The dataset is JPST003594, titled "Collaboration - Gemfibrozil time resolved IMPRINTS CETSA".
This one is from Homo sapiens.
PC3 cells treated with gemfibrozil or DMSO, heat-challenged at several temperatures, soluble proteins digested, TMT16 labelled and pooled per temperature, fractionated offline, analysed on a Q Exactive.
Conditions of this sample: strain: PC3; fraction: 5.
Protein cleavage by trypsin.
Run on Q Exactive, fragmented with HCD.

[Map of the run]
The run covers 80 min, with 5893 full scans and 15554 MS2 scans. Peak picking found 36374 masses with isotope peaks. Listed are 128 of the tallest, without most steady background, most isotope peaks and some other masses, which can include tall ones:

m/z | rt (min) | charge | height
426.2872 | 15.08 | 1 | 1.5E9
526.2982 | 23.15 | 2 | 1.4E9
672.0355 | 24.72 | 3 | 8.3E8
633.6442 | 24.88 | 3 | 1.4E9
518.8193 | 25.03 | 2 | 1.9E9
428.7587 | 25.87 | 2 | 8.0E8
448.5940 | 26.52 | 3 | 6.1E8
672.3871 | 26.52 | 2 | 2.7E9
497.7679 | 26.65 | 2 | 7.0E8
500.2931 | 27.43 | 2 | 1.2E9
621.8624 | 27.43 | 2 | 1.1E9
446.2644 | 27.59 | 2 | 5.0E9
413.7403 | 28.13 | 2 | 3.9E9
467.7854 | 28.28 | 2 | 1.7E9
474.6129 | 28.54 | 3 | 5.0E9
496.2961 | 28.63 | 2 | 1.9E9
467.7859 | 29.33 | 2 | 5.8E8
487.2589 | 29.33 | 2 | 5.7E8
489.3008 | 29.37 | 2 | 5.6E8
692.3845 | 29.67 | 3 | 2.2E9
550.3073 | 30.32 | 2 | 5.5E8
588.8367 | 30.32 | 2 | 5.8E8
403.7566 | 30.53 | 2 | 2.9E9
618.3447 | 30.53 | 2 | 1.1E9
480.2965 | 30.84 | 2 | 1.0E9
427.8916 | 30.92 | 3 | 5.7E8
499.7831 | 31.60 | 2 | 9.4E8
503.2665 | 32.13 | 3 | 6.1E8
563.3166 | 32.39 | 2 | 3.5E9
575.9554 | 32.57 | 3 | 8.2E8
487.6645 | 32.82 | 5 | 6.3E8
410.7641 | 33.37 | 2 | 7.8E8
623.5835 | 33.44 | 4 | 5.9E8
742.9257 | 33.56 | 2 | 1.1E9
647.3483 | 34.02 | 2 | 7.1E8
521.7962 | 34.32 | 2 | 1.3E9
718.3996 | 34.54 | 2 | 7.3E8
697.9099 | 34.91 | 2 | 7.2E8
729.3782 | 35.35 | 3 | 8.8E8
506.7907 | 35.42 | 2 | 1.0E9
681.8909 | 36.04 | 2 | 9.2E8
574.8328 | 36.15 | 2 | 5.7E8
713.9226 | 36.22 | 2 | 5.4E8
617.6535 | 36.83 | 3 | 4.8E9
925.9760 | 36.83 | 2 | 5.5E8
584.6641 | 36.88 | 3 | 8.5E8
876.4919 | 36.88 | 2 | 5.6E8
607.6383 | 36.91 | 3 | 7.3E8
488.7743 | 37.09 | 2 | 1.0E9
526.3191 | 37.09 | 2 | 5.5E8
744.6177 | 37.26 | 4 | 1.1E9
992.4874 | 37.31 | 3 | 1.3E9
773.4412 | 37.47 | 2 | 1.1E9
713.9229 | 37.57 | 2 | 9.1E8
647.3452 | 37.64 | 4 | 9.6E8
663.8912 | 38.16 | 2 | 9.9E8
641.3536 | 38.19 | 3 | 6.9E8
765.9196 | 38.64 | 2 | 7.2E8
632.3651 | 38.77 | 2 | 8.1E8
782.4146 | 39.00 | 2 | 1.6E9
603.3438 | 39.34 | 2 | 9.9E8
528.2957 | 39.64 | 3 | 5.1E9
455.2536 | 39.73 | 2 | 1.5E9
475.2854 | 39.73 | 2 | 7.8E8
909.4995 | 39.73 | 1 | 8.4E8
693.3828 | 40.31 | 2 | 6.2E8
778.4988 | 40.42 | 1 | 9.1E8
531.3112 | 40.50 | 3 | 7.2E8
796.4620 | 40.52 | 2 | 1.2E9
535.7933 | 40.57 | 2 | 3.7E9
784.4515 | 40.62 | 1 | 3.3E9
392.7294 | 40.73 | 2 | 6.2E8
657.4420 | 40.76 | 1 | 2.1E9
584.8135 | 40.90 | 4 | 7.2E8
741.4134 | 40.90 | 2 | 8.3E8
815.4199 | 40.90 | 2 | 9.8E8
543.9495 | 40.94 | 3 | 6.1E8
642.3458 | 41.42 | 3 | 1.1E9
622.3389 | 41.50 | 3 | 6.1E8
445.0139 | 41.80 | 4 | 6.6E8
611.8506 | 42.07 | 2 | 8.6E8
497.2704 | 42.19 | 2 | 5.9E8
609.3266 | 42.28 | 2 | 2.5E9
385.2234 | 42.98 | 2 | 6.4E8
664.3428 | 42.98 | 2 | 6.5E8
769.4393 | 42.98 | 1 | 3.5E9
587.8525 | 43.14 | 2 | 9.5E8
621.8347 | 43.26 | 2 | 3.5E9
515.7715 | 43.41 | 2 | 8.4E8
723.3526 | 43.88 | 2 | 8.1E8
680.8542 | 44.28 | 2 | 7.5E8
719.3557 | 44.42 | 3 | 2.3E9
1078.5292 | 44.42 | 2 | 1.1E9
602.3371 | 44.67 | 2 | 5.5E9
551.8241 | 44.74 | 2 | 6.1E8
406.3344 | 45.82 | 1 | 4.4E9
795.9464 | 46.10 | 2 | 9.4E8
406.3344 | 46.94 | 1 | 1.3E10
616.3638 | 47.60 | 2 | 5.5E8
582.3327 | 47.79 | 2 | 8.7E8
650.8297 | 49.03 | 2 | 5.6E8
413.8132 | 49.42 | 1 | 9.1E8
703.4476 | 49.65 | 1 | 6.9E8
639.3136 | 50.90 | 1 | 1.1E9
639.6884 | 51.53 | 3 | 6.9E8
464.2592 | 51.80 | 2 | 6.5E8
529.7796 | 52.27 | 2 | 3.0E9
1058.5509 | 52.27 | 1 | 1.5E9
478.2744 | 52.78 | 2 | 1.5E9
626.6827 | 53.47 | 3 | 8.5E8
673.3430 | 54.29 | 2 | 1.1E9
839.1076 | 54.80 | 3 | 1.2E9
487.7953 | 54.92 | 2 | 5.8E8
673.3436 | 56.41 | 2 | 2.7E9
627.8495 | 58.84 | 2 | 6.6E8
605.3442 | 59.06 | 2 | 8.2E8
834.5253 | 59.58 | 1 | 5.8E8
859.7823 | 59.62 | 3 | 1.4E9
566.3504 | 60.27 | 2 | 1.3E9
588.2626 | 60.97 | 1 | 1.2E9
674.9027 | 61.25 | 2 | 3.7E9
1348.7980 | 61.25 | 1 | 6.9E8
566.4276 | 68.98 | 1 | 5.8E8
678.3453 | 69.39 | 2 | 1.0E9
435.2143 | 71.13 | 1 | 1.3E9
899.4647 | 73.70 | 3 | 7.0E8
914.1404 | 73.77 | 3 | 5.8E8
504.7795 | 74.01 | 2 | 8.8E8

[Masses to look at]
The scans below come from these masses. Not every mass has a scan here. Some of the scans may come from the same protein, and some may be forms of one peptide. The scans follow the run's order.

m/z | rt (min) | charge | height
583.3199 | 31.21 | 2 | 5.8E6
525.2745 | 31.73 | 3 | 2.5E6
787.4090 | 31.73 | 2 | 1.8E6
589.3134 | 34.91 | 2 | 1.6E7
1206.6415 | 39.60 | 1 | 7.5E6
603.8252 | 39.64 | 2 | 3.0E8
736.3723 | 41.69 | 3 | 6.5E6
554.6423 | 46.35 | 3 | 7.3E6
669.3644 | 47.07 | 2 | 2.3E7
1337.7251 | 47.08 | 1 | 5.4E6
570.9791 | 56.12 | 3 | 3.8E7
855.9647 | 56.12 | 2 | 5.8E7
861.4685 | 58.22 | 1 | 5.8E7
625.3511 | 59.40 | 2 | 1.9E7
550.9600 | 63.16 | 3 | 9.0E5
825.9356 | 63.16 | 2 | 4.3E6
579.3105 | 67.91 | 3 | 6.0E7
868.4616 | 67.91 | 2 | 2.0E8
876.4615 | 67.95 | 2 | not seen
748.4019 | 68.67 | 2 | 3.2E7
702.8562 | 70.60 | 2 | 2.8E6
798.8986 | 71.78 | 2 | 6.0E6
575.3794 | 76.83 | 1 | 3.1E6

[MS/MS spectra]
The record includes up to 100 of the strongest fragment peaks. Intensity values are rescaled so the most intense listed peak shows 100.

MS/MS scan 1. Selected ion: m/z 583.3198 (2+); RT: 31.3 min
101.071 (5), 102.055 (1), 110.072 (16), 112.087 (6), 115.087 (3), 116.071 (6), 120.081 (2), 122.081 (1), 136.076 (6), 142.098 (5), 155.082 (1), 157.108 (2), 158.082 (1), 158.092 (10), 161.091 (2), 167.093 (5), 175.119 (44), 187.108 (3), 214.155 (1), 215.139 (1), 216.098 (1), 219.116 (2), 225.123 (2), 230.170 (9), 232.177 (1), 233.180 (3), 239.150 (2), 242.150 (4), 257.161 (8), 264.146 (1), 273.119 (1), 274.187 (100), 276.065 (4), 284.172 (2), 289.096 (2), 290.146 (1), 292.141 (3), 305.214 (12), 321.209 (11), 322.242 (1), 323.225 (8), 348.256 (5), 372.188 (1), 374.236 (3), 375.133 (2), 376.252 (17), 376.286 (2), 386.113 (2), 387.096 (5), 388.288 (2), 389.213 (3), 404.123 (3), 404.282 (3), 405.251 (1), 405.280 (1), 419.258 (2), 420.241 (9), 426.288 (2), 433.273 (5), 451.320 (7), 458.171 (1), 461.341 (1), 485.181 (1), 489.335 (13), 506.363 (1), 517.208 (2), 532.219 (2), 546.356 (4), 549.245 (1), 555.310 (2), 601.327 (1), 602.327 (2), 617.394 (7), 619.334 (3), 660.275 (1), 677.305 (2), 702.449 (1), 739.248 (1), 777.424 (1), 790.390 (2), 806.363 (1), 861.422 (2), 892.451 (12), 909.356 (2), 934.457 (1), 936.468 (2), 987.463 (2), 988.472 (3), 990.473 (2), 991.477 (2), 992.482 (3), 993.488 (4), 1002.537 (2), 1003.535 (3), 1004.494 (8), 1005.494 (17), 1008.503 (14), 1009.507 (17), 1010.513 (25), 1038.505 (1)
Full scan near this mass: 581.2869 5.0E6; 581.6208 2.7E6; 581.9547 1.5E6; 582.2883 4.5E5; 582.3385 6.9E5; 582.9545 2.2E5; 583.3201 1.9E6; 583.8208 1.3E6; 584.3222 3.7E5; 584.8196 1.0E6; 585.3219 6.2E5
Fragment ions: immonium Q 101.071 | immonium R-NH3 112.087 | y1-H2O 157.108 | y1-NH3 158.092 | y1 175.119 | internal IQ-CO 214.155 | internal IQ 242.150 | y2-NH3 257.161 | y2 274.187 | internal C[+57.0215]D 276.065 | internal QC[+57.0215] 289.096 | whole tag 305.214 | a1 348.256 | y3-NH3 372.188 | internal C[+57.0215]DV 375.133 | b1 376.252 | y3 389.213 | internal QC[+57.0215]D 404.123 | a2 461.341 | b2 489.335 | internal IQC[+57.0215]D 517.208 | y4-NH3 532.219 | y4 549.245 | b3 617.394 | y5-NH3 660.275 | y5 677.305 | b4 777.424 | y6 790.390 | b5 892.451
Interpretation: [+304.2071]-AIQC[+57.0215]DVR
Assignment confidence: 0.99
Other candidates: none close
Source protein: 2,4-dienoyl-CoA reductase [(3E)-enoyl-CoA-producing], mitochondrial (DECR1, Q16698)

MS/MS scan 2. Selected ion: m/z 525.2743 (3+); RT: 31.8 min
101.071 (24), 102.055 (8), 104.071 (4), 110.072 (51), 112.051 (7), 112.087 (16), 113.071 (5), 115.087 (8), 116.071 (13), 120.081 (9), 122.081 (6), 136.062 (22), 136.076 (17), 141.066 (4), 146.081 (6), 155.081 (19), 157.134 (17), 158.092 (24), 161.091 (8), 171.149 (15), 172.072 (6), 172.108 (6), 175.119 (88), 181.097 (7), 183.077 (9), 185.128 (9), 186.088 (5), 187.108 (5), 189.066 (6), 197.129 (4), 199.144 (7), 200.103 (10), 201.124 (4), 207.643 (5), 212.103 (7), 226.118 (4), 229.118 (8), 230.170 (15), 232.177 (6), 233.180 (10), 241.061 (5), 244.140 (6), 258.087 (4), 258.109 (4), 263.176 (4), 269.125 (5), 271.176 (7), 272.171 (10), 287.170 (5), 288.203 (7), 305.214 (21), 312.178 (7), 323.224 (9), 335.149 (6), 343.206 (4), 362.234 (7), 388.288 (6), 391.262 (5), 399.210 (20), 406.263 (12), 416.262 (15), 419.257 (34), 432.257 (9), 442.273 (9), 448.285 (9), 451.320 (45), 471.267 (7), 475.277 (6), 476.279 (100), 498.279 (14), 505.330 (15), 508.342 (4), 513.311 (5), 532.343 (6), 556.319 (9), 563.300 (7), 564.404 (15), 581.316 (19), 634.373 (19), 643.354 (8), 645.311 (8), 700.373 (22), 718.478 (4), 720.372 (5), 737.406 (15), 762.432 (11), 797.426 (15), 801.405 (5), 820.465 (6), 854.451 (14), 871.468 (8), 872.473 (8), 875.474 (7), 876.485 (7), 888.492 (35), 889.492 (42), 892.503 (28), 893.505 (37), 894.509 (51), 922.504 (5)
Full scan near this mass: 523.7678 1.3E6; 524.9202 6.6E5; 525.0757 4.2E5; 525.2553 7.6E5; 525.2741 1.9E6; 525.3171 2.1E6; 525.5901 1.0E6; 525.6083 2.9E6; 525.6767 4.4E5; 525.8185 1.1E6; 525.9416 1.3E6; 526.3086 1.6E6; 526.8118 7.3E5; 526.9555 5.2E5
Fragment ions: immonium R-NH3 112.087 | y1-NH3 158.092 | y1 175.119 | internal GGP 212.103 | internal GPN 269.125 | y2-NH3 271.176 | y2 288.203 | whole tag 305.214 | b1 362.234 | a2 391.262 | b2 419.257 | a3 448.285 | b3 476.279 | y5 556.319 | y6 643.354 | y7 700.373 | b5 720.372 | y8 797.426 | y9 854.451
Interpretation: [+304.2071]-GGGPM[+15.9949]GPGSGPNLR
Assignment confidence: 0.99
Other candidates: none close
Source protein: Decreased expression in renal and prostate cancer protein (DERPC, P0CG12)

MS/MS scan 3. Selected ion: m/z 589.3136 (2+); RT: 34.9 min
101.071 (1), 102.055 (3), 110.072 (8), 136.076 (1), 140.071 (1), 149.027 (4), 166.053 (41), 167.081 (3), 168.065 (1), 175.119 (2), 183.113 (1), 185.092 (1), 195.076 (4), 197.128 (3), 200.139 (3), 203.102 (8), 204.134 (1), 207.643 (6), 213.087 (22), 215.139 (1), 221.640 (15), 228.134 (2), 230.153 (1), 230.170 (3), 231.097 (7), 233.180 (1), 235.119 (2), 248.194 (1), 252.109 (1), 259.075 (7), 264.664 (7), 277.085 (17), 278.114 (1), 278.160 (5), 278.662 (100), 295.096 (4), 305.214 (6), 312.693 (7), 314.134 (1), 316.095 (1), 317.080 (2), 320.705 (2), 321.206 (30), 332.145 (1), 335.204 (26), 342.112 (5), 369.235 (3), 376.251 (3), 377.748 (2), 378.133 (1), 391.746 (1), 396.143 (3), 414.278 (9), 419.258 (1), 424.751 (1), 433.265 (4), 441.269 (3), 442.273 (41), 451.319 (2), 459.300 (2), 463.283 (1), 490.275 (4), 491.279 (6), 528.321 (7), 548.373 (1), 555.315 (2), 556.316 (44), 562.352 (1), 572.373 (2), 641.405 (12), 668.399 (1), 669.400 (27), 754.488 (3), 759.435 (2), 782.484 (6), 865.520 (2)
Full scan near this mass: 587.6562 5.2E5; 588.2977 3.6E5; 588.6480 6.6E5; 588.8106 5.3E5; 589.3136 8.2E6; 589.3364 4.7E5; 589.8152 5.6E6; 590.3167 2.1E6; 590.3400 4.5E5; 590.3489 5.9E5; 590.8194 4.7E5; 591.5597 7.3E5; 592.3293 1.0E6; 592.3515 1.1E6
Fragment ions: immonium E 102.055 | immonium H 110.072 | y1 166.053 | internal IT-H2O 197.128 | internal NL-CO 200.139 | internal IT 215.139 | internal NL 228.134 | y2-CH4SO 231.097 | y2-H2O 277.085 | y2 295.096 | whole tag 305.214 | y3-CH4SO 332.145 | y3-H2O 378.133 | b4++ 391.746 | y3 396.143 | a1 414.278 | b5-H2O++ 433.265 | b1 442.273 | a2 528.321 | b2 556.316 | a3 641.405 | b3 669.400 | a4 754.488 | b4 782.484 | b5-H2O 865.520
Interpretation: [+304.2071]-HNLITEM[+15.9949]
Assignment confidence: 0.99
Other candidates: none close
Source protein: Splicing factor 1 (SF1, Q15637)

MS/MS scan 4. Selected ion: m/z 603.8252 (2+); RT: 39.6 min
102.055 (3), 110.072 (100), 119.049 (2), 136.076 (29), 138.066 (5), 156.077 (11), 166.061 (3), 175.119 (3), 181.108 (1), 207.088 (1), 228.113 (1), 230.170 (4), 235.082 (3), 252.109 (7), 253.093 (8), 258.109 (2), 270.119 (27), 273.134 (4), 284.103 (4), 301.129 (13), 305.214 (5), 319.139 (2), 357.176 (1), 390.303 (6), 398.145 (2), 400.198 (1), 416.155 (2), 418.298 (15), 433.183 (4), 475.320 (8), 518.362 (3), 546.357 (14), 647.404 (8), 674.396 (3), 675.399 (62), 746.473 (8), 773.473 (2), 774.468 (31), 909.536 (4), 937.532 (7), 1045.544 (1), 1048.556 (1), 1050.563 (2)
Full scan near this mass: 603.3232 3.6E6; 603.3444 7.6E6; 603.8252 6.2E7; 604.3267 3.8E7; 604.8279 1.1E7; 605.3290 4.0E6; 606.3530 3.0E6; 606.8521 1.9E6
Fragment ions: immonium E 102.055 | immonium H 110.072 | immonium Y 136.076 | y2-H2O 252.109 | y2-NH3 253.093 | internal GAE 258.109 | y2 270.119 | internal YH-CO 273.134 | internal YH 301.129 | whole tag 305.214 | internal GAEV 357.176 | a1 390.303 | internal VYH 400.198 | y3-NH3 416.155 | b1 418.298 | y3 433.183 | b2 475.320 | a3 518.362 | b3 546.357 | a4 647.404 | b4 675.399 | a5 746.473 | b5 774.468 | a6 909.536 | b6 937.532
Interpretation: [+304.2071]-IGAEVYHN
Assignment confidence: 0.99
Other candidates: none close
Source protein: Alpha-enolase (ENO1, P06733)

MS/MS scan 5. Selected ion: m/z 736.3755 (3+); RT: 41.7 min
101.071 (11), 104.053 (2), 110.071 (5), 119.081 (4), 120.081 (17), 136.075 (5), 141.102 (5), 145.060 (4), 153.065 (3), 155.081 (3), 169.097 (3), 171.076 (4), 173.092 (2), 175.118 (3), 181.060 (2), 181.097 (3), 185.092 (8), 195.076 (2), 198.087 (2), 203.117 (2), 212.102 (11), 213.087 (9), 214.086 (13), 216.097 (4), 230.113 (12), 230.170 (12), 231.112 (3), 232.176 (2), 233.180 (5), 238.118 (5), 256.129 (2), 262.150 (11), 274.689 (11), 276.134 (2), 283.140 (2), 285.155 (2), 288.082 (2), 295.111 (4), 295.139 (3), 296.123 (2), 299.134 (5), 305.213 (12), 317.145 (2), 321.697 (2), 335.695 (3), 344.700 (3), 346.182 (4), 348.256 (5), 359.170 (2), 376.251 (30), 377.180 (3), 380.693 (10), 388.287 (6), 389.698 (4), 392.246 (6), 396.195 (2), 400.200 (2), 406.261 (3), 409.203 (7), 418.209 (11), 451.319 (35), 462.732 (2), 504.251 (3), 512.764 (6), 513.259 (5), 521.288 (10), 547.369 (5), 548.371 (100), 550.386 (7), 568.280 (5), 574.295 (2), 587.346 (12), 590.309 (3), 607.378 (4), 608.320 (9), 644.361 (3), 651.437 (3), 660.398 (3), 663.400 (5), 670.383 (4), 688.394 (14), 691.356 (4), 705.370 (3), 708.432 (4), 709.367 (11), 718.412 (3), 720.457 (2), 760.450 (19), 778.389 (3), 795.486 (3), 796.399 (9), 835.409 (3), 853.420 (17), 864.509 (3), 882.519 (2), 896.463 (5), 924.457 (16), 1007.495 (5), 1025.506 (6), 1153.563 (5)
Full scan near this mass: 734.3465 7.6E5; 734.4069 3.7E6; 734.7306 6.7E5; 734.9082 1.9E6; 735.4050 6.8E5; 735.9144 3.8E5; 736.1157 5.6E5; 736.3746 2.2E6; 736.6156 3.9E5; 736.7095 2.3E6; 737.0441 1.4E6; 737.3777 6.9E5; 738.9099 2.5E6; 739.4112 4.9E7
Fragment ions: immonium Q 101.071 | immonium M 104.053 | immonium F 120.081 | internal SG 145.060 | internal AT-H2O 155.081 | internal AT 173.092 | internal PD-CO 185.092 | internal SGA-H2O 198.087 | internal TQ-H2O 212.102 | internal PD 213.087 | internal SGA 216.097 | internal TQ 230.113 | y2++ 274.689 | internal QF 276.134 | internal FM[+15.9949] 295.111 | whole tag 305.213 | internal TSGA 317.145 | internal TQF-H2O 359.170 | internal TQF 377.180 | b1 392.246 | y1 451.319 | b2 521.288 | y2 548.371 | b3-H2O 590.309 | b3 608.320 | y3 663.400 | b4-H2O 691.356 | b4 709.367 | y4 760.450 | b5-H2O 778.389 | b5 796.399 | b6-H2O 835.409 | b6 853.420 | a7 896.463 | b7 924.457 | b8-H2O 1007.495 | b8 1025.506 | b9 1153.563
Interpretation: [+304.2071]-SESTSGATQFM[+15.9949]PDPK[+304.2071]
Assignment confidence: 0.99
Other candidates: none close
Source protein: MICOS complex subunit MIC27 (APOOL, Q6UXV4)

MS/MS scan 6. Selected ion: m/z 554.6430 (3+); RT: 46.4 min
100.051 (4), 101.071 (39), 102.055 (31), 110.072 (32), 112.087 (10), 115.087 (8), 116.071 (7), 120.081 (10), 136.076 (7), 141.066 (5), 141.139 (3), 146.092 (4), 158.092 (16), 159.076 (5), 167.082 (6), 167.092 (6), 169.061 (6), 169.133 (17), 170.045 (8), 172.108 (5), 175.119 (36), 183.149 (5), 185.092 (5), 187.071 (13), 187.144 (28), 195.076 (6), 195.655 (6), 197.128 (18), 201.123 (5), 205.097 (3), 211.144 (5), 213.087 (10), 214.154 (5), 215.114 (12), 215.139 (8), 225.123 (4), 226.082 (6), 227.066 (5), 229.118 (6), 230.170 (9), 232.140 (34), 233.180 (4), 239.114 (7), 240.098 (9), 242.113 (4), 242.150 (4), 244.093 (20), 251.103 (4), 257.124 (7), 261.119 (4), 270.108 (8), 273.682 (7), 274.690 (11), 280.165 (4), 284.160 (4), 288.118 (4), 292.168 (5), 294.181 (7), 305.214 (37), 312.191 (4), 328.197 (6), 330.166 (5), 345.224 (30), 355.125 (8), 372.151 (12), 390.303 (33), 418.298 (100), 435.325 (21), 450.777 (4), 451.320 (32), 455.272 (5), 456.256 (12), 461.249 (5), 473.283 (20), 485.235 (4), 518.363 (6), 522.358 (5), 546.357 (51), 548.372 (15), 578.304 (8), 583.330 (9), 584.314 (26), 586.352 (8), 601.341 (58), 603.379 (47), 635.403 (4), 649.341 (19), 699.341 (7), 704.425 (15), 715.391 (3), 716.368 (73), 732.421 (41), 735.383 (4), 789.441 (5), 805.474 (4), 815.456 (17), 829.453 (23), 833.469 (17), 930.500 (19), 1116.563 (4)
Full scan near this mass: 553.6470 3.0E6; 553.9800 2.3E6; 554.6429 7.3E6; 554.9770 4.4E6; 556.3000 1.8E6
Fragment ions: immonium Q 101.071 | immonium E 102.055 | immonium R-NH3 112.087 | y1-NH3 158.092 | internal GE-CO 159.076 | internal GE-H2O 169.061 | y1 175.119 | internal GE 187.071 | internal TL-CO 187.144 | internal TL-H2O 197.128 | internal LD-CO 201.123 | internal QL-CO 214.154 | y2-NH3 215.114 | internal TL 215.139 | internal LD 229.118 | y2 232.140 | internal QL 242.150 | internal DQ 244.093 | internal QQ 257.124 | internal GET-H2O 270.108 | internal GET 288.118 | whole tag 305.214 | y3-NH3 328.197 | internal TLD 330.166 | y3 345.224 | internal DQQ 372.151 | a1 390.303 | b1 418.298 | y4-H2O 455.272 | y4-NH3 456.256 | y4 473.283 | internal LDQQ 485.235 | a2 518.363 | b2 546.357 | y5-NH3 584.314 | b3-NH3 586.352 | y5 601.341 | b3 603.379 | y6-NH3 699.341 | a4 704.425 | b4-NH3 715.391 | y6 716.368 | b4 732.421 | a5 805.474 | b5-H2O 815.456 | y7 829.453 | b5 833.469 | y8 930.500 | y10 1116.563
Interpretation: [+304.2071]-LQGETLDQQLGR
Assignment confidence: 0.99
Other candidates: none close
Source protein: NPC intracellular cholesterol transporter 1 (NPC1, O15118)

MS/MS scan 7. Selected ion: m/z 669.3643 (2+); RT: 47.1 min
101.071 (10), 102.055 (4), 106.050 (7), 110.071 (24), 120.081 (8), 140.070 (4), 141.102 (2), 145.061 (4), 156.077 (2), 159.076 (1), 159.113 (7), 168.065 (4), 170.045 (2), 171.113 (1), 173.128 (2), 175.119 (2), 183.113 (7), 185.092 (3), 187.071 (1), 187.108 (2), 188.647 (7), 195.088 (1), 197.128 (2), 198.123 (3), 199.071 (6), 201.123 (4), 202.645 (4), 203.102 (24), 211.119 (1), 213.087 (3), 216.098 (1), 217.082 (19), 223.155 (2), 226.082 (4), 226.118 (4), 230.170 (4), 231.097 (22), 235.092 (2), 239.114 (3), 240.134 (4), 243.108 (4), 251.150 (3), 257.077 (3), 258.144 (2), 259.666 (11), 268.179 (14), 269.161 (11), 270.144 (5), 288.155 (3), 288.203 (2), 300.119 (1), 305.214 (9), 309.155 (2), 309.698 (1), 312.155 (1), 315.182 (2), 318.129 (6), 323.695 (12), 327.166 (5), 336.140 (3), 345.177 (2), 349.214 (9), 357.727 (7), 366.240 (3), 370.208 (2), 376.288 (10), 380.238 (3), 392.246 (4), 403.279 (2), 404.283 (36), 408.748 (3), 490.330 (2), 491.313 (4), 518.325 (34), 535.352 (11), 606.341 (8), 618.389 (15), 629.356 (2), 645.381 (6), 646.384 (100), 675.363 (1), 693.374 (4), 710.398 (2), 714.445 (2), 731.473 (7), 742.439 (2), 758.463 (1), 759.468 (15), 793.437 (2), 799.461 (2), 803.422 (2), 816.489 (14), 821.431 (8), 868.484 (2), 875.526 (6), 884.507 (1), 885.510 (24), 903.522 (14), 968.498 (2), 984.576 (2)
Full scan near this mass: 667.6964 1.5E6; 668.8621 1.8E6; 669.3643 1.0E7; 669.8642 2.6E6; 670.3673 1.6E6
Fragment ions: immonium Q 101.071 | immonium E 102.055 | y1 106.050 | internal GS 145.061 | internal SV-CO 159.113 | internal IG 171.113 | internal VT-CO 173.128 | internal VT-H2O 183.113 | internal SV 187.108 | internal VT 201.123 | internal TE-CO 203.102 | internal TE-H2O 213.087 | y2-H2O 217.082 | internal TE 231.097 | y2 235.092 | internal IGS-H2O 240.134 | internal NQ 243.108 | internal IGS 258.144 | internal SVT-H2O 270.144 | internal SVT 288.155 | whole tag 305.214 | y3-H2O 318.129 | y3 336.140 | internal GSVT 345.177 | a1 376.288 | b1 404.283 | a2 490.330 | b2 518.325 | a3 618.389 | b3-NH3 629.356 | b3 646.384 | a4 731.473 | b4-NH3 742.439 | b4 759.468 | b5-NH3 799.461 | b5 816.489 | a6 875.526 | b6-H2O 885.510 | b6 903.522 | b7-H2O 984.576
Interpretation: [+304.2071]-VNQIGSVTES
Assignment confidence: 0.99
Other candidates: none close
Source protein: Alpha-enolase (ENO1, P06733) (or a close relative)

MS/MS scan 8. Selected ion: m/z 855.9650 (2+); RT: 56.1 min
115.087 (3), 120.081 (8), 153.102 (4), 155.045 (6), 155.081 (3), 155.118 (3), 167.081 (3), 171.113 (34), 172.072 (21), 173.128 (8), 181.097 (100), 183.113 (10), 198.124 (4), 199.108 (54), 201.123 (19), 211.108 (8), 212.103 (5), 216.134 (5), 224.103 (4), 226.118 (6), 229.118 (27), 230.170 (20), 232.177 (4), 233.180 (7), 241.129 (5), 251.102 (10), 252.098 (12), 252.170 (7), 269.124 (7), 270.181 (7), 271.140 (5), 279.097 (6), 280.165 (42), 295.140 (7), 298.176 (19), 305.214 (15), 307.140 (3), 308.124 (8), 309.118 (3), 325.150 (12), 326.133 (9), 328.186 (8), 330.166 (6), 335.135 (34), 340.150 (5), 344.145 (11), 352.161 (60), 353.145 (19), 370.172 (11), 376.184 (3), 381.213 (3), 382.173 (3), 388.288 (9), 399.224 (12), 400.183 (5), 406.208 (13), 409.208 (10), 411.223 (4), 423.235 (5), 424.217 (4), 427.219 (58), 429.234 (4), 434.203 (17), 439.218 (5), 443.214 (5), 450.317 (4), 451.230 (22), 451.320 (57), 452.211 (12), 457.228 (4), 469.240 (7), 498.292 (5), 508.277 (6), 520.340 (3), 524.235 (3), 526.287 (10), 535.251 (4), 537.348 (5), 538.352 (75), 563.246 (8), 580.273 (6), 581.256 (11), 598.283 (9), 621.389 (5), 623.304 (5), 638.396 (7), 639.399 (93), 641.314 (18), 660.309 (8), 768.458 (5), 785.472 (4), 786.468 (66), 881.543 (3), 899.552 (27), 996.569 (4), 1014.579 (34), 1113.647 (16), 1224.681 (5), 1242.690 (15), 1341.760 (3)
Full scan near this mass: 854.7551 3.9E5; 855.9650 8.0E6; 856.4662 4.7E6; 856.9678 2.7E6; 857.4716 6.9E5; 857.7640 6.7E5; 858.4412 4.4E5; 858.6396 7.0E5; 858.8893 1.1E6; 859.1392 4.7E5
Fragment ions: immonium F 120.081 | b2-NH3 155.045 | internal PT-CO 171.113 | b2 172.072 | internal TV-CO 173.128 | internal PT-H2O 181.097 | internal TV-H2O 183.113 | internal PT 199.108 | internal TV 201.123 | internal VE-H2O 211.108 | internal NP 212.103 | internal VE 229.118 | a3 241.129 | b3-NH3 252.098 | b3 269.124 | internal PTV-H2O 280.165 | internal PTV 298.176 | whole tag 305.214 | internal EVD-H2O 326.133 | internal VEV 328.186 | internal TVE 330.166 | internal EVD 344.145 | b4-H2O 352.161 | b4-NH3 353.145 | b4 370.172 | internal DLF 376.184 | internal PTVE 427.219 | internal TVEV 429.234 | internal VEVD 443.214 | b5-H2O 451.230 | y1 451.320 | b5-NH3 452.211 | internal EVDL 457.228 | b5 469.240 | y2-H2O 520.340 | internal PTVEV 526.287 | y2 538.352 | b6-H2O 580.273 | b6-NH3 581.256 | b6 598.283 | y3-H2O 621.389 | y3 639.399 | internal PTVEVD 641.314 | y4-H2O 768.458 | y4 786.468 | y5-H2O 881.543 | y5 899.552 | y6-H2O 996.569 | y6 1014.579 | y7 1113.647 | y8-H2O 1224.681 | y8 1242.690 | y9 1341.760
Interpretation: GNPTVEVDLFTSK[+304.2071]
Assignment confidence: 0.99
Other candidates: none close
Source protein: Alpha-enolase (ENO1, P06733)

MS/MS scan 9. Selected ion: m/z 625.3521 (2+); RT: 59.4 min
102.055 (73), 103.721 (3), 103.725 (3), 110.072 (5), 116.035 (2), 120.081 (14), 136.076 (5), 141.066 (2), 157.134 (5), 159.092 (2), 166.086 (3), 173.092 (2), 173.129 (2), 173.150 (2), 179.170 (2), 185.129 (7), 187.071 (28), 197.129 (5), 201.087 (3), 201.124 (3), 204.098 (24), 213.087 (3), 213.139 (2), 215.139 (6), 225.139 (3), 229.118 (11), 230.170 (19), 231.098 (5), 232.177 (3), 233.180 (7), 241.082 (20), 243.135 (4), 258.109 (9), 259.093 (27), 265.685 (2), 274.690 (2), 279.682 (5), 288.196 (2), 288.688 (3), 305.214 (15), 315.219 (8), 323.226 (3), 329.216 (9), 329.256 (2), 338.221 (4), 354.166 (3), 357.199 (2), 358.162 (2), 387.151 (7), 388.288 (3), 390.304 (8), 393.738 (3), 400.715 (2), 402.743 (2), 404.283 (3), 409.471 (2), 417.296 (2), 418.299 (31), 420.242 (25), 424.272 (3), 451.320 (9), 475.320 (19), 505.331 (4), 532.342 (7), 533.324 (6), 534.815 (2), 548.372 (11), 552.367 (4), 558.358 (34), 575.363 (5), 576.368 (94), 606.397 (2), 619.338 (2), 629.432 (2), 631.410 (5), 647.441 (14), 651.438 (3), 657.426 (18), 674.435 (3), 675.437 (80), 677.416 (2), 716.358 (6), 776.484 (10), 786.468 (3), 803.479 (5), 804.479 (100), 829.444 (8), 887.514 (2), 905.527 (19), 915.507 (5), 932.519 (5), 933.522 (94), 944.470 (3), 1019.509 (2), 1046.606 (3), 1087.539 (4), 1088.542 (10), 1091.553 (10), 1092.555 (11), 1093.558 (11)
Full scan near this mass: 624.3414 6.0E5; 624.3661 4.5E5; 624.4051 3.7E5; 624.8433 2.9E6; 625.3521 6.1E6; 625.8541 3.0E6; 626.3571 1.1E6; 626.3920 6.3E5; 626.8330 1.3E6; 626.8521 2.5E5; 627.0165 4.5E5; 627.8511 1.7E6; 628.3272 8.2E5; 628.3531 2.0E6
Fragment ions: immonium E 102.055 | y1-NH3 116.035 | internal LA-CO 157.134 | internal TV-CO 173.129 | internal LA 185.129 | y2-NH3 187.071 | internal TV 201.124 | y2 204.098 | internal EL-CO 215.139 | internal VE 229.118 | internal EE-CO 231.098 | internal EE-H2O 241.082 | internal EL 243.135 | internal EE 259.093 | whole tag 305.214 | internal VEE 358.162 | a1 390.304 | b1 418.299 | b2 475.320 | a3 548.372 | b3-H2O 558.358 | b3 576.368 | a4 647.441 | b4-H2O 657.426 | b4 675.437 | a5 776.484 | b5-H2O 786.468 | b5 804.479 | a6 905.527 | b6-H2O 915.507 | b6 933.522 | b7 1046.606
Interpretation: [+304.2071]-LGTVEELAN
Assignment confidence: 0.99
Other candidates: none close
Source protein: 2,4-dienoyl-CoA reductase [(3E)-enoyl-CoA-producing], mitochondrial (DECR1, Q16698)

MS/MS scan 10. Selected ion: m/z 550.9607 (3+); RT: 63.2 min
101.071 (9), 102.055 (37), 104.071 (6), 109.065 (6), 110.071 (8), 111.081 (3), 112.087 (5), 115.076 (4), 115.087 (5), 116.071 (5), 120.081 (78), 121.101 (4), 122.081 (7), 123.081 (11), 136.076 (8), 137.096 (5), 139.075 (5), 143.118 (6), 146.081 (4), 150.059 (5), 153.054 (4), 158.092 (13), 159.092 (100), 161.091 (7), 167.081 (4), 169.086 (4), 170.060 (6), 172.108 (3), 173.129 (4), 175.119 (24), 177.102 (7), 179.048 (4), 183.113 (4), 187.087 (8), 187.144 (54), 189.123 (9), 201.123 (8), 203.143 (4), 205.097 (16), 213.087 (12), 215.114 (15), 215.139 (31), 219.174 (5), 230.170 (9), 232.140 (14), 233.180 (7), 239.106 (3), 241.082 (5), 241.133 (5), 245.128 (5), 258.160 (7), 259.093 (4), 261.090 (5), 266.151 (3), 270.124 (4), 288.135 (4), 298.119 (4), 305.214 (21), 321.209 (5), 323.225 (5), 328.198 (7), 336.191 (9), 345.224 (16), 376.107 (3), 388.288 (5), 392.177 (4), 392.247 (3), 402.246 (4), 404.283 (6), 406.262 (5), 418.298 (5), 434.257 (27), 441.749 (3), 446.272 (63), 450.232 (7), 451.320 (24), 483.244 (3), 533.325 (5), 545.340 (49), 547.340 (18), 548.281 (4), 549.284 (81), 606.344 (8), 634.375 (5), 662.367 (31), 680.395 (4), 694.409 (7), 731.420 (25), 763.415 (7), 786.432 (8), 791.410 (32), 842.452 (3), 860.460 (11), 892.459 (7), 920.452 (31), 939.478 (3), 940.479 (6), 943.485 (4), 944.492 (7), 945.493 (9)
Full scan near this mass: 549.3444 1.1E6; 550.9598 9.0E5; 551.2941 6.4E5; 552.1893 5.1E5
Fragment ions: immonium E 102.055 | immonium R-NH3 112.087 | y1-NH3 158.092 | immonium W 159.092 | internal VT-CO 173.129 | y1 175.119 | internal VT-H2O 183.113 | internal TI-CO 187.144 | internal VT 201.123 | y2-NH3 215.114 | internal TI 215.139 | y2 232.140 | internal EE-H2O 241.082 | internal EE 259.093 | whole tag 305.214 | y3-NH3 328.198 | y3 345.224 | a1 406.262 | b1 434.257 | y4 446.272 | y5 545.340 | b2 549.284 | a3 634.375 | b3 662.367 | y6 731.420 | a4 763.415 | b4 791.410 | y7-H2O 842.452 | y7 860.460 | a5 892.459 | b5 920.452
Interpretation: [+304.2071]-EDLEEWVTIGR
Assignment confidence: 0.99
Other candidates: none close
Source protein: Importin-4 (IPO4, Q8TEX9)

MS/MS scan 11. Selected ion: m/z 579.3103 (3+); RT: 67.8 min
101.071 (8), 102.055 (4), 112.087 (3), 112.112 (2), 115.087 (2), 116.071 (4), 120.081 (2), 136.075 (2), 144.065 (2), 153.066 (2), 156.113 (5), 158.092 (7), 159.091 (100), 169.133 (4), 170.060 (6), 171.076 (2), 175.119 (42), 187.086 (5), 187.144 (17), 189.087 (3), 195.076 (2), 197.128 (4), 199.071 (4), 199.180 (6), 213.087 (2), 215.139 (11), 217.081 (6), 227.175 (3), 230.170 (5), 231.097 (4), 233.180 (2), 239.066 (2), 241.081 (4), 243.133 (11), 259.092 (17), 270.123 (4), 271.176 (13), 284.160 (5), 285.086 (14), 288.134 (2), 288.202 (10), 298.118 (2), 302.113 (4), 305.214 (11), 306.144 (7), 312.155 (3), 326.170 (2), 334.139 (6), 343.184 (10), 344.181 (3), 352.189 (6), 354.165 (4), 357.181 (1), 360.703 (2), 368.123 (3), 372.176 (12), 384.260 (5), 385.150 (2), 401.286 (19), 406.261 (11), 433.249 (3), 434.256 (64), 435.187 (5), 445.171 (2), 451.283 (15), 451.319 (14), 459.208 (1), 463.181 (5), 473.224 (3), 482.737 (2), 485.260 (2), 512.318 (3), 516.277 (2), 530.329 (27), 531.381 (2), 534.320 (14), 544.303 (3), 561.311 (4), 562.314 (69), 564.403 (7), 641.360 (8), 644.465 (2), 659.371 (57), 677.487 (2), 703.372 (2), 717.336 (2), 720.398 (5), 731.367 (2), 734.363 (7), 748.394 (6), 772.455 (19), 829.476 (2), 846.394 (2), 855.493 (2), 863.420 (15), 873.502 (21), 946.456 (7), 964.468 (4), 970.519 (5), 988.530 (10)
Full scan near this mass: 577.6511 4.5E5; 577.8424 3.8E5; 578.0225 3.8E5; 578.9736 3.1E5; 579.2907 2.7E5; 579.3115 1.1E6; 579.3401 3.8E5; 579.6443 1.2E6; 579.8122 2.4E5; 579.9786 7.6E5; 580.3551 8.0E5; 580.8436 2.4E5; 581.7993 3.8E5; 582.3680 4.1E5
Fragment ions: immonium Q 101.071 | immonium E 102.055 | immonium R-NH3 112.087 | y1-NH3 158.092 | immonium W 159.091 | y1 175.119 | internal TI-CO 187.144 | internal DT-CO 189.087 | internal TI-H2O 197.128 | internal DT-H2O 199.071 | internal LI-CO 199.180 | internal TI 215.139 | internal DT 217.081 | internal LI 227.175 | internal EE-CO 231.097 | internal EE-H2O 241.081 | internal IE 243.133 | internal EE 259.092 | y2-NH3 271.176 | y2 288.202 | internal WD 302.113 | whole tag 305.214 | internal TIE-H2O 326.170 | internal TIE 344.181 | internal IEE-H2O 354.165 | internal IEE 372.176 | y3-NH3 384.260 | y3 401.286 | a1 406.261 | b1 434.256 | internal DTIE 459.208 | internal TIEE 473.224 | internal IEEL 485.260 | y4-H2O 512.318 | y4 530.329 | a2 534.320 | b2-H2O 544.303 | b2 562.314 | y5-H2O 641.360 | y5 659.371 | a3 720.398 | b3-NH3 731.367 | b3 748.394 | y6 772.455 | b4-NH3 846.394 | y7-H2O 855.493 | b4 863.420 | y7 873.502 | b5-H2O 946.456 | b5 964.468 | y8-H2O 970.519 | y8 988.530
Interpretation: [+304.2071]-EQWDTIEELIR
Assignment confidence: 0.99
Other candidates: none close
Source protein: 2,4-dienoyl-CoA reductase [(3E)-enoyl-CoA-producing], mitochondrial (DECR1, Q16698)

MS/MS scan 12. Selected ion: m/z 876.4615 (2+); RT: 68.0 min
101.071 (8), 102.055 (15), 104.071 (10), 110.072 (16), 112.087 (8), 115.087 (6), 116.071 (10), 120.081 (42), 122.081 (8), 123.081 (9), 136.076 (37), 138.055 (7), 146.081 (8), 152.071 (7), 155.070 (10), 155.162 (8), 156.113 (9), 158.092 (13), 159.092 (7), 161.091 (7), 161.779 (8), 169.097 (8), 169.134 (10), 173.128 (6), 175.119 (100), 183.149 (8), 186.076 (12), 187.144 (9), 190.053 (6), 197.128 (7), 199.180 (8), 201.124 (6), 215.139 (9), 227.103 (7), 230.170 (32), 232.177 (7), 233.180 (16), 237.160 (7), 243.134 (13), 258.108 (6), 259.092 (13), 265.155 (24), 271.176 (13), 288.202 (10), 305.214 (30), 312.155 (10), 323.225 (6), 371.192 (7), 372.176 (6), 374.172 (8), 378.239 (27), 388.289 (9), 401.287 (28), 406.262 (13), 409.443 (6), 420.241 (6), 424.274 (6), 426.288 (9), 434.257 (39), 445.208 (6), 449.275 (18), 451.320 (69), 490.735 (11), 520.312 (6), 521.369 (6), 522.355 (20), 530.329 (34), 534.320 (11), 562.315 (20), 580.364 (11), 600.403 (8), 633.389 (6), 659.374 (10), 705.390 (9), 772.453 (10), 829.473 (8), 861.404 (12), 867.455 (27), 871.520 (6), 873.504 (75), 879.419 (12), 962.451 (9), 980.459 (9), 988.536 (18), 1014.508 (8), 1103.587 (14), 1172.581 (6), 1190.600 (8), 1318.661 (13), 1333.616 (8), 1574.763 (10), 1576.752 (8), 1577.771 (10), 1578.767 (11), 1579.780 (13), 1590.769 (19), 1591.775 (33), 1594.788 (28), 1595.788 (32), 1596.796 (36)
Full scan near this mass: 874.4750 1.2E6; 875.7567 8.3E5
Relative to scan 11, this peptide measures about 16.00 Da heavier. The peaks in common include that scan's y1, y2, y3, y4, y5, y6, y7 and y8. Moved by the same mass: that scan's b4 to 879.419, b5 to 980.459.
Fragment ions: immonium Q 101.071 | immonium E 102.055 | immonium R-NH3 112.087 | y1-NH3 158.092 | immonium W 159.092 | y1 175.119 | y2-NH3 271.176 | y2 288.202 | whole tag 305.214 | internal IEE 372.176 | y3 401.287 | a1 406.262 | b1 434.257 | y4 530.329 | a2 534.320 | b2 562.315 | y5 659.374 | y6 772.453 | b4-H2O 861.404 | p-H2O++ 867.455 | y7 873.504 | b4 879.419 | b5-H2O 962.451 | b5 980.459 | y8 988.536 | y9-H2O 1172.581 | y9 1190.600 | y10 1318.661 | b8-H2O 1333.616
Interpretation: [+304.2071]-EQW[+15.9949]DTIEELIR
Assignment confidence: 0.90
Other candidates: none close
Source protein: 2,4-dienoyl-CoA reductase [(3E)-enoyl-CoA-producing], mitochondrial (DECR1, Q16698)

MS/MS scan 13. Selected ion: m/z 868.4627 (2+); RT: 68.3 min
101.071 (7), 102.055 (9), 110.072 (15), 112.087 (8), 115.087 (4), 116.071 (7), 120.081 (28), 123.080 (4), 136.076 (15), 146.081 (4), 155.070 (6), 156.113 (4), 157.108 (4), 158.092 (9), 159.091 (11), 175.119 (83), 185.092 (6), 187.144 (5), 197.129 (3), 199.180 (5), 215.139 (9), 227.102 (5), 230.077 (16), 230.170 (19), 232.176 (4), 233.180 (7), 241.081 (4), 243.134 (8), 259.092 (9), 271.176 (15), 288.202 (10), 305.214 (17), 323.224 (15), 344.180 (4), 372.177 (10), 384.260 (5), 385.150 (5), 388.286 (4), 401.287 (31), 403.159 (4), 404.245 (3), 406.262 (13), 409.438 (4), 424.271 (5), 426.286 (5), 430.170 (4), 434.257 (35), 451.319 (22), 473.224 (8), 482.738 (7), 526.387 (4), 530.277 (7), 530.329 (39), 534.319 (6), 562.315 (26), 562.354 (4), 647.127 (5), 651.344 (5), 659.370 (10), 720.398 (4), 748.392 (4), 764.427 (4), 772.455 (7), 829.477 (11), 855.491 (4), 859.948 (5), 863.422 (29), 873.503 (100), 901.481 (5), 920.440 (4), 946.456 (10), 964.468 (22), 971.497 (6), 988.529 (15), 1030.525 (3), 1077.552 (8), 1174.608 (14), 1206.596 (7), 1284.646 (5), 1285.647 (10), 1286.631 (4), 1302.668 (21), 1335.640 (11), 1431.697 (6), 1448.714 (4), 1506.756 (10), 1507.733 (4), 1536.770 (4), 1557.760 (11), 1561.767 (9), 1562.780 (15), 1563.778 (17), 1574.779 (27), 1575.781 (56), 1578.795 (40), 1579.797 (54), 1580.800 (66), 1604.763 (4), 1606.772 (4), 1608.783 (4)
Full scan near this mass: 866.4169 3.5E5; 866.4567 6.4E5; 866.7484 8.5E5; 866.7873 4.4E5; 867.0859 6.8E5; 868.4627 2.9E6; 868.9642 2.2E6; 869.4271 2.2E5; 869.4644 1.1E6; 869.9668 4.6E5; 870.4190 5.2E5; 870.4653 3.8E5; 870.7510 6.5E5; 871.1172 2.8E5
The same neutral mass as scan 11, in a different charge state. Recurring here: that scan's y1, y2, y3, y4, y5, y6, y7 and y8.
Fragment ions: immonium Q 101.071 | immonium E 102.055 | immonium R-NH3 112.087 | y1-H2O 157.108 | y1-NH3 158.092 | immonium W 159.091 | y1 175.119 | internal TI-CO 187.144 | internal TI-H2O 197.129 | internal TI 215.139 | internal EE-H2O 241.081 | internal IE 243.134 | internal EE 259.092 | y2-NH3 271.176 | y2 288.202 | whole tag 305.214 | internal TIE 344.180 | internal IEE 372.177 | y3-NH3 384.260 | internal WDT-H2O 385.150 | y3 401.287 | internal WDT 403.159 | a1 406.262 | internal QWD 430.170 | b1 434.257 | internal TIEE 473.224 | y4 530.329 | a2 534.319 | b2 562.315 | y5 659.370 | a3 720.398 | b3 748.392 | y6 772.455 | y7-H2O 855.491 | p-NH3++ 859.948 | b4 863.422 | y7 873.503 | b5-H2O 946.456 | b5 964.468 | y8-NH3 971.497 | y8 988.529 | b6 1077.552 | y9 1174.608 | b7 1206.596 | y10-H2O 1284.646 | y10-NH3 1285.647 | y10 1302.668 | b8 1335.640 | b9-NH3 1431.697 | b9 1448.714
Interpretation: [+304.2071]-EQWDTIEELIR
Assignment confidence: 0.99
Other candidates: none close
Source protein: 2,4-dienoyl-CoA reductase [(3E)-enoyl-CoA-producing], mitochondrial (DECR1, Q16698)

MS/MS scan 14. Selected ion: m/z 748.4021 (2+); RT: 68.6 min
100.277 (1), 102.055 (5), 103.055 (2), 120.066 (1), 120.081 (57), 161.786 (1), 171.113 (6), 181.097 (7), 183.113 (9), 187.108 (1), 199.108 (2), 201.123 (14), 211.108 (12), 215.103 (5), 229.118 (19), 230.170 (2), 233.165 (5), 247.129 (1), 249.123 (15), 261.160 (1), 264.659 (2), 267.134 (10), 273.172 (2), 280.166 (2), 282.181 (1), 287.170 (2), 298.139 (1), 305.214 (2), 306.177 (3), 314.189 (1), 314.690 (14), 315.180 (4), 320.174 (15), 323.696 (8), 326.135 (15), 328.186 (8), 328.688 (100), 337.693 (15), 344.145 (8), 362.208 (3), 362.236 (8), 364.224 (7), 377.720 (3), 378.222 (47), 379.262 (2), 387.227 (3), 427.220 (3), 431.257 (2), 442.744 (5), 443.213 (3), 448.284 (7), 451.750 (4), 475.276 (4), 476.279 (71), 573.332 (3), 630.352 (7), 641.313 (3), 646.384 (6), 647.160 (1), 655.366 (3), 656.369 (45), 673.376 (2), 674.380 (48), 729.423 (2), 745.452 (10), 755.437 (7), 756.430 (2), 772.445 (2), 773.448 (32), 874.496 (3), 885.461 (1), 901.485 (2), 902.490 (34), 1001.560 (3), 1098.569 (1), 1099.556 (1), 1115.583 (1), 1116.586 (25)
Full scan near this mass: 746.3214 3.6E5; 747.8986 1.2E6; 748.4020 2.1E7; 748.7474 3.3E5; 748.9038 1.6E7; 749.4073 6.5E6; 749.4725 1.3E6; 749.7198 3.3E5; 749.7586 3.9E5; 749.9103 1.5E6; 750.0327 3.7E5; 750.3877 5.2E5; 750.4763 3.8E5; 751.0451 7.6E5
Fragment ions: y1-H2O 102.055 | y1 120.066 | immonium F 120.081 | internal PT-CO 171.113 | internal PT-H2O 181.097 | internal TV-H2O 183.113 | internal VD-CO 187.108 | internal PT 199.108 | internal TV 201.123 | internal VE-H2O 211.108 | internal VD 215.103 | internal VE 229.118 | internal LF-CO 233.165 | y2-H2O 249.123 | internal LF 261.160 | y2 267.134 | whole tag 305.214 | internal EVD-H2O 326.135 | internal VEV 328.186 | internal EVD 344.145 | y3-H2O 362.208 | b1 362.236 | internal PTVE 427.220 | internal VEVD 443.213 | a2 448.284 | b2 476.279 | b3 573.332 | internal PTVEVD 641.313 | a4 646.384 | b4-H2O 656.369 | b4 674.380 | a5 745.452 | b5-H2O 755.437 | b5 773.448 | a6 874.496 | b6-NH3 885.461 | b6 902.490 | b7 1001.560 | b8-H2O 1098.569 | b8-NH3 1099.556 | b8 1116.586
Interpretation: [+304.2071]-GNPTVEVDLFT
Assignment confidence: 0.99
Other candidates: none close
Source protein: Alpha-enolase (ENO1, P06733)

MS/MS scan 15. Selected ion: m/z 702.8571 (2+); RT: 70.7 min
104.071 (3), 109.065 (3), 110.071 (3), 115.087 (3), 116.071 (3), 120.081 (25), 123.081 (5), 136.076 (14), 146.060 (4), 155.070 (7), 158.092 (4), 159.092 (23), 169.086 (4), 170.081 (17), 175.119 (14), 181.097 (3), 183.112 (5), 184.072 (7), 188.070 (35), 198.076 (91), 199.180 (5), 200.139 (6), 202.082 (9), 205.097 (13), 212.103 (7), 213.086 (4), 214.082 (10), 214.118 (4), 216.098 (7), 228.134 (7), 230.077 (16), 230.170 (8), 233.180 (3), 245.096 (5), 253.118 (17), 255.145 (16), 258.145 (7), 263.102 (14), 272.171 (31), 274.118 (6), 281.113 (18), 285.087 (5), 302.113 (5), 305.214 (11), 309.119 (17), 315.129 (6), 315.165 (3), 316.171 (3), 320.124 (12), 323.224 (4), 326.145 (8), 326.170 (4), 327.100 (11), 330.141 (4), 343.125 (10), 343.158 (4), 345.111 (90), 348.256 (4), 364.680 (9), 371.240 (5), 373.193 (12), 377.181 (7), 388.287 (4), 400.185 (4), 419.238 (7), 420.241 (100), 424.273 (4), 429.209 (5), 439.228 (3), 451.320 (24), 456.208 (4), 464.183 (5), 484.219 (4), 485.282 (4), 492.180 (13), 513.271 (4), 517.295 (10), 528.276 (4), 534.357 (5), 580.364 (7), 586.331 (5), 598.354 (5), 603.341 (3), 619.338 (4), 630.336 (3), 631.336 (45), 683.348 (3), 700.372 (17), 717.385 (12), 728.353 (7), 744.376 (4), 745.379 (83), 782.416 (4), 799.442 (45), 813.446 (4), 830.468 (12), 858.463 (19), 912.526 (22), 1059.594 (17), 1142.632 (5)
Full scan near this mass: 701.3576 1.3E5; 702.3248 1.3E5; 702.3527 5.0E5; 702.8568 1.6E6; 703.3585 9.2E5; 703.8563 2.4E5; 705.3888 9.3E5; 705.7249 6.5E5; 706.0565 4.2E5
Fragment ions: immonium W 159.092 | y1 205.097 | y2-H2O 302.113 | whole tag 305.214 | y2 320.124 | internal PNN 326.145 | internal LND 343.158 | b1 420.241 | internal PNNL 439.228 | b2 517.295 | a3 603.341 | b3 631.336 | a4 717.385 | b4-NH3 728.353 | b4 745.379 | a5 830.468 | b5 858.463
Interpretation: [+304.2071]-DPNNLLNDW
Assignment confidence: 0.99
Other candidates: none close
Source protein: 26S proteasome non-ATPase regulatory subunit 12 (PSMD12, O00232)

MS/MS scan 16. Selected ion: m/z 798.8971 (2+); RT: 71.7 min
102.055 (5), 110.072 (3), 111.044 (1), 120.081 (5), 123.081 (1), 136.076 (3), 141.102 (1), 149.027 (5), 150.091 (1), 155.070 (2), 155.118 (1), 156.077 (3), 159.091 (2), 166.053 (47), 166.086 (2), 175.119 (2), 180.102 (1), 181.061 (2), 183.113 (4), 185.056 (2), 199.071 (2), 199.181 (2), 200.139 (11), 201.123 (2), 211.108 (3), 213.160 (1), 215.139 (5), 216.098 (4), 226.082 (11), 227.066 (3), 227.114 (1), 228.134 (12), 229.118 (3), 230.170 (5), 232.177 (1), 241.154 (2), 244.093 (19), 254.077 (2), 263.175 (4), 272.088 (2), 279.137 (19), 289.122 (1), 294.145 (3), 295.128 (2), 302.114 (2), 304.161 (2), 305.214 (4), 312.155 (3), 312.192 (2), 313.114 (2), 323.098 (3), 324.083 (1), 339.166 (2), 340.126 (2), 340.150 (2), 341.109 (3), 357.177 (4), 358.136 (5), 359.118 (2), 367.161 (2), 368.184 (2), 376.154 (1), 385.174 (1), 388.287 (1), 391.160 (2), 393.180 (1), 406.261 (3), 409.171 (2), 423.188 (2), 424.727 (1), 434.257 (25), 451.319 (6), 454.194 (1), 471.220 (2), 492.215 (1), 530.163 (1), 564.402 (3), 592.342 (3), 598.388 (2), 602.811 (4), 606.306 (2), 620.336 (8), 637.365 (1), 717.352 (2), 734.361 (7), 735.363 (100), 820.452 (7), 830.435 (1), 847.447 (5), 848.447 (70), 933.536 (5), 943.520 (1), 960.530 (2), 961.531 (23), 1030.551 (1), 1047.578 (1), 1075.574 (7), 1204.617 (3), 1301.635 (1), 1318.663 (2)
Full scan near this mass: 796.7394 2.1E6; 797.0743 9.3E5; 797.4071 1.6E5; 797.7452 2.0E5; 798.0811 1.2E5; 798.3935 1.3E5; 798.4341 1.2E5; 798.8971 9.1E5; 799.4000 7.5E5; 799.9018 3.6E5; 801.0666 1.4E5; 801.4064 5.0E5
Fragment ions: immonium E 102.055 | immonium W 159.091 | y1 166.053 | internal LN-CO 200.139 | internal DL-CO 201.123 | y2-CH4SO 215.139 | internal NE-CO 216.098 | internal NE-H2O 226.082 | internal LN 228.134 | internal DL 229.118 | internal NE 244.093 | y2 279.137 | internal WD 302.114 | whole tag 305.214 | internal LNE-H2O 339.166 | internal NEN-H2O 340.126 | internal LNE 357.177 | internal NEN 358.136 | y3-NH3 376.154 | y3 393.180 | a1 406.261 | b1 434.257 | internal LNEN 471.220 | a2 592.342 | b2 620.336 | b3-H2O 717.352 | b3 735.363 | a4 820.452 | b4-H2O 830.435 | b4 848.447 | a5 933.536 | b5-H2O 943.520 | b5 961.531 | a6 1047.578 | b6 1075.574 | b7 1204.617 | b8-NH3 1301.635 | b8 1318.663
Interpretation: [+304.2071]-EWDLLNENIM[+15.9949]
Assignment confidence: 0.99
Other candidates: none close
Source protein: 26S proteasome non-ATPase regulatory subunit 12 (PSMD12, O00232)

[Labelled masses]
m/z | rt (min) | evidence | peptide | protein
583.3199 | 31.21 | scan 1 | [+304.2071]-AIQC[+57.0215]DVR | DECR1
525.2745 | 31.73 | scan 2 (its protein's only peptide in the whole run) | [+304.2071]-GGGPM[+15.9949]GPGSGPNLR | DERPC (rests on one peptide)
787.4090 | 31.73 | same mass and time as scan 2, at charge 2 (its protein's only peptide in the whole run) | [+304.2071]-GGGPM[+15.9949]GPGSGPNLR | DERPC (rests on one peptide)
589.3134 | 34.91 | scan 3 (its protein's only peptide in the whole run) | [+304.2071]-HNLITEM[+15.9949] | SF1 (rests on one peptide)
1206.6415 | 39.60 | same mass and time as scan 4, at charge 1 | [+304.2071]-IGAEVYHN | ENO1
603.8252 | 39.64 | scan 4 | [+304.2071]-IGAEVYHN | ENO1
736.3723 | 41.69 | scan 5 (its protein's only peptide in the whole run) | [+304.2071]-SESTSGATQFM[+15.9949]PDPK[+304.2071] | APOOL (rests on one peptide)
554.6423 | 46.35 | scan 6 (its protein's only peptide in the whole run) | [+304.2071]-LQGETLDQQLGR | NPC1 (rests on one peptide)
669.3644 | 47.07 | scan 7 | [+304.2071]-VNQIGSVTES | ENO1 (or a close relative)
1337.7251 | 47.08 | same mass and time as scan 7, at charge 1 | [+304.2071]-VNQIGSVTES | ENO1 (or a close relative)
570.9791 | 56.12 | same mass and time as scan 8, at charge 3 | GNPTVEVDLFTSK[+304.2071] | ENO1
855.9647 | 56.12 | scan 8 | GNPTVEVDLFTSK[+304.2071] | ENO1
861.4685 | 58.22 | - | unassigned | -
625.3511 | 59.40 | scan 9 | [+304.2071]-LGTVEELAN | DECR1
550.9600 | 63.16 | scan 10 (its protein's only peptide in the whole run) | [+304.2071]-EDLEEWVTIGR | IPO4 (rests on one peptide)
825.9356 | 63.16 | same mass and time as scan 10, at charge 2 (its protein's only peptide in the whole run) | [+304.2071]-EDLEEWVTIGR | IPO4 (rests on one peptide)
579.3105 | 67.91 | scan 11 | [+304.2071]-EQWDTIEELIR | DECR1
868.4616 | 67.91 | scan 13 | [+304.2071]-EQWDTIEELIR | DECR1
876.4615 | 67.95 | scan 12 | [+304.2071]-EQW[+15.9949]DTIEELIR | DECR1
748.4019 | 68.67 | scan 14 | [+304.2071]-GNPTVEVDLFT | ENO1
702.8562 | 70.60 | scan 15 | [+304.2071]-DPNNLLNDW | PSMD12
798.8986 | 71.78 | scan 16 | [+304.2071]-EWDLLNENIM[+15.9949] | PSMD12
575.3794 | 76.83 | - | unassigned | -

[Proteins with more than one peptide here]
- Scans 1, 9, 11, 12 and 13: 3 peptides of 2,4-dienoyl-CoA reductase [(3E)-enoyl-CoA-producing], mitochondrial (DECR1, Q16698). These scans cover residues 113-119, 271-279 and 320-330 of its 335 residues.
- Scans 4, 7, 8 and 14: 4 peptides of Alpha-enolase (ENO1, P06733). These scans cover residues 16-28, 184-191 and 344-353 of its 434 residues. 1 of the peptides could also come from a close relative.
- Scans 15 and 16: 2 peptides of 26S proteasome non-ATPase regulatory subunit 12 (PSMD12, O00232). These scans cover residues 79-88 and 420-428 of its 456 residues.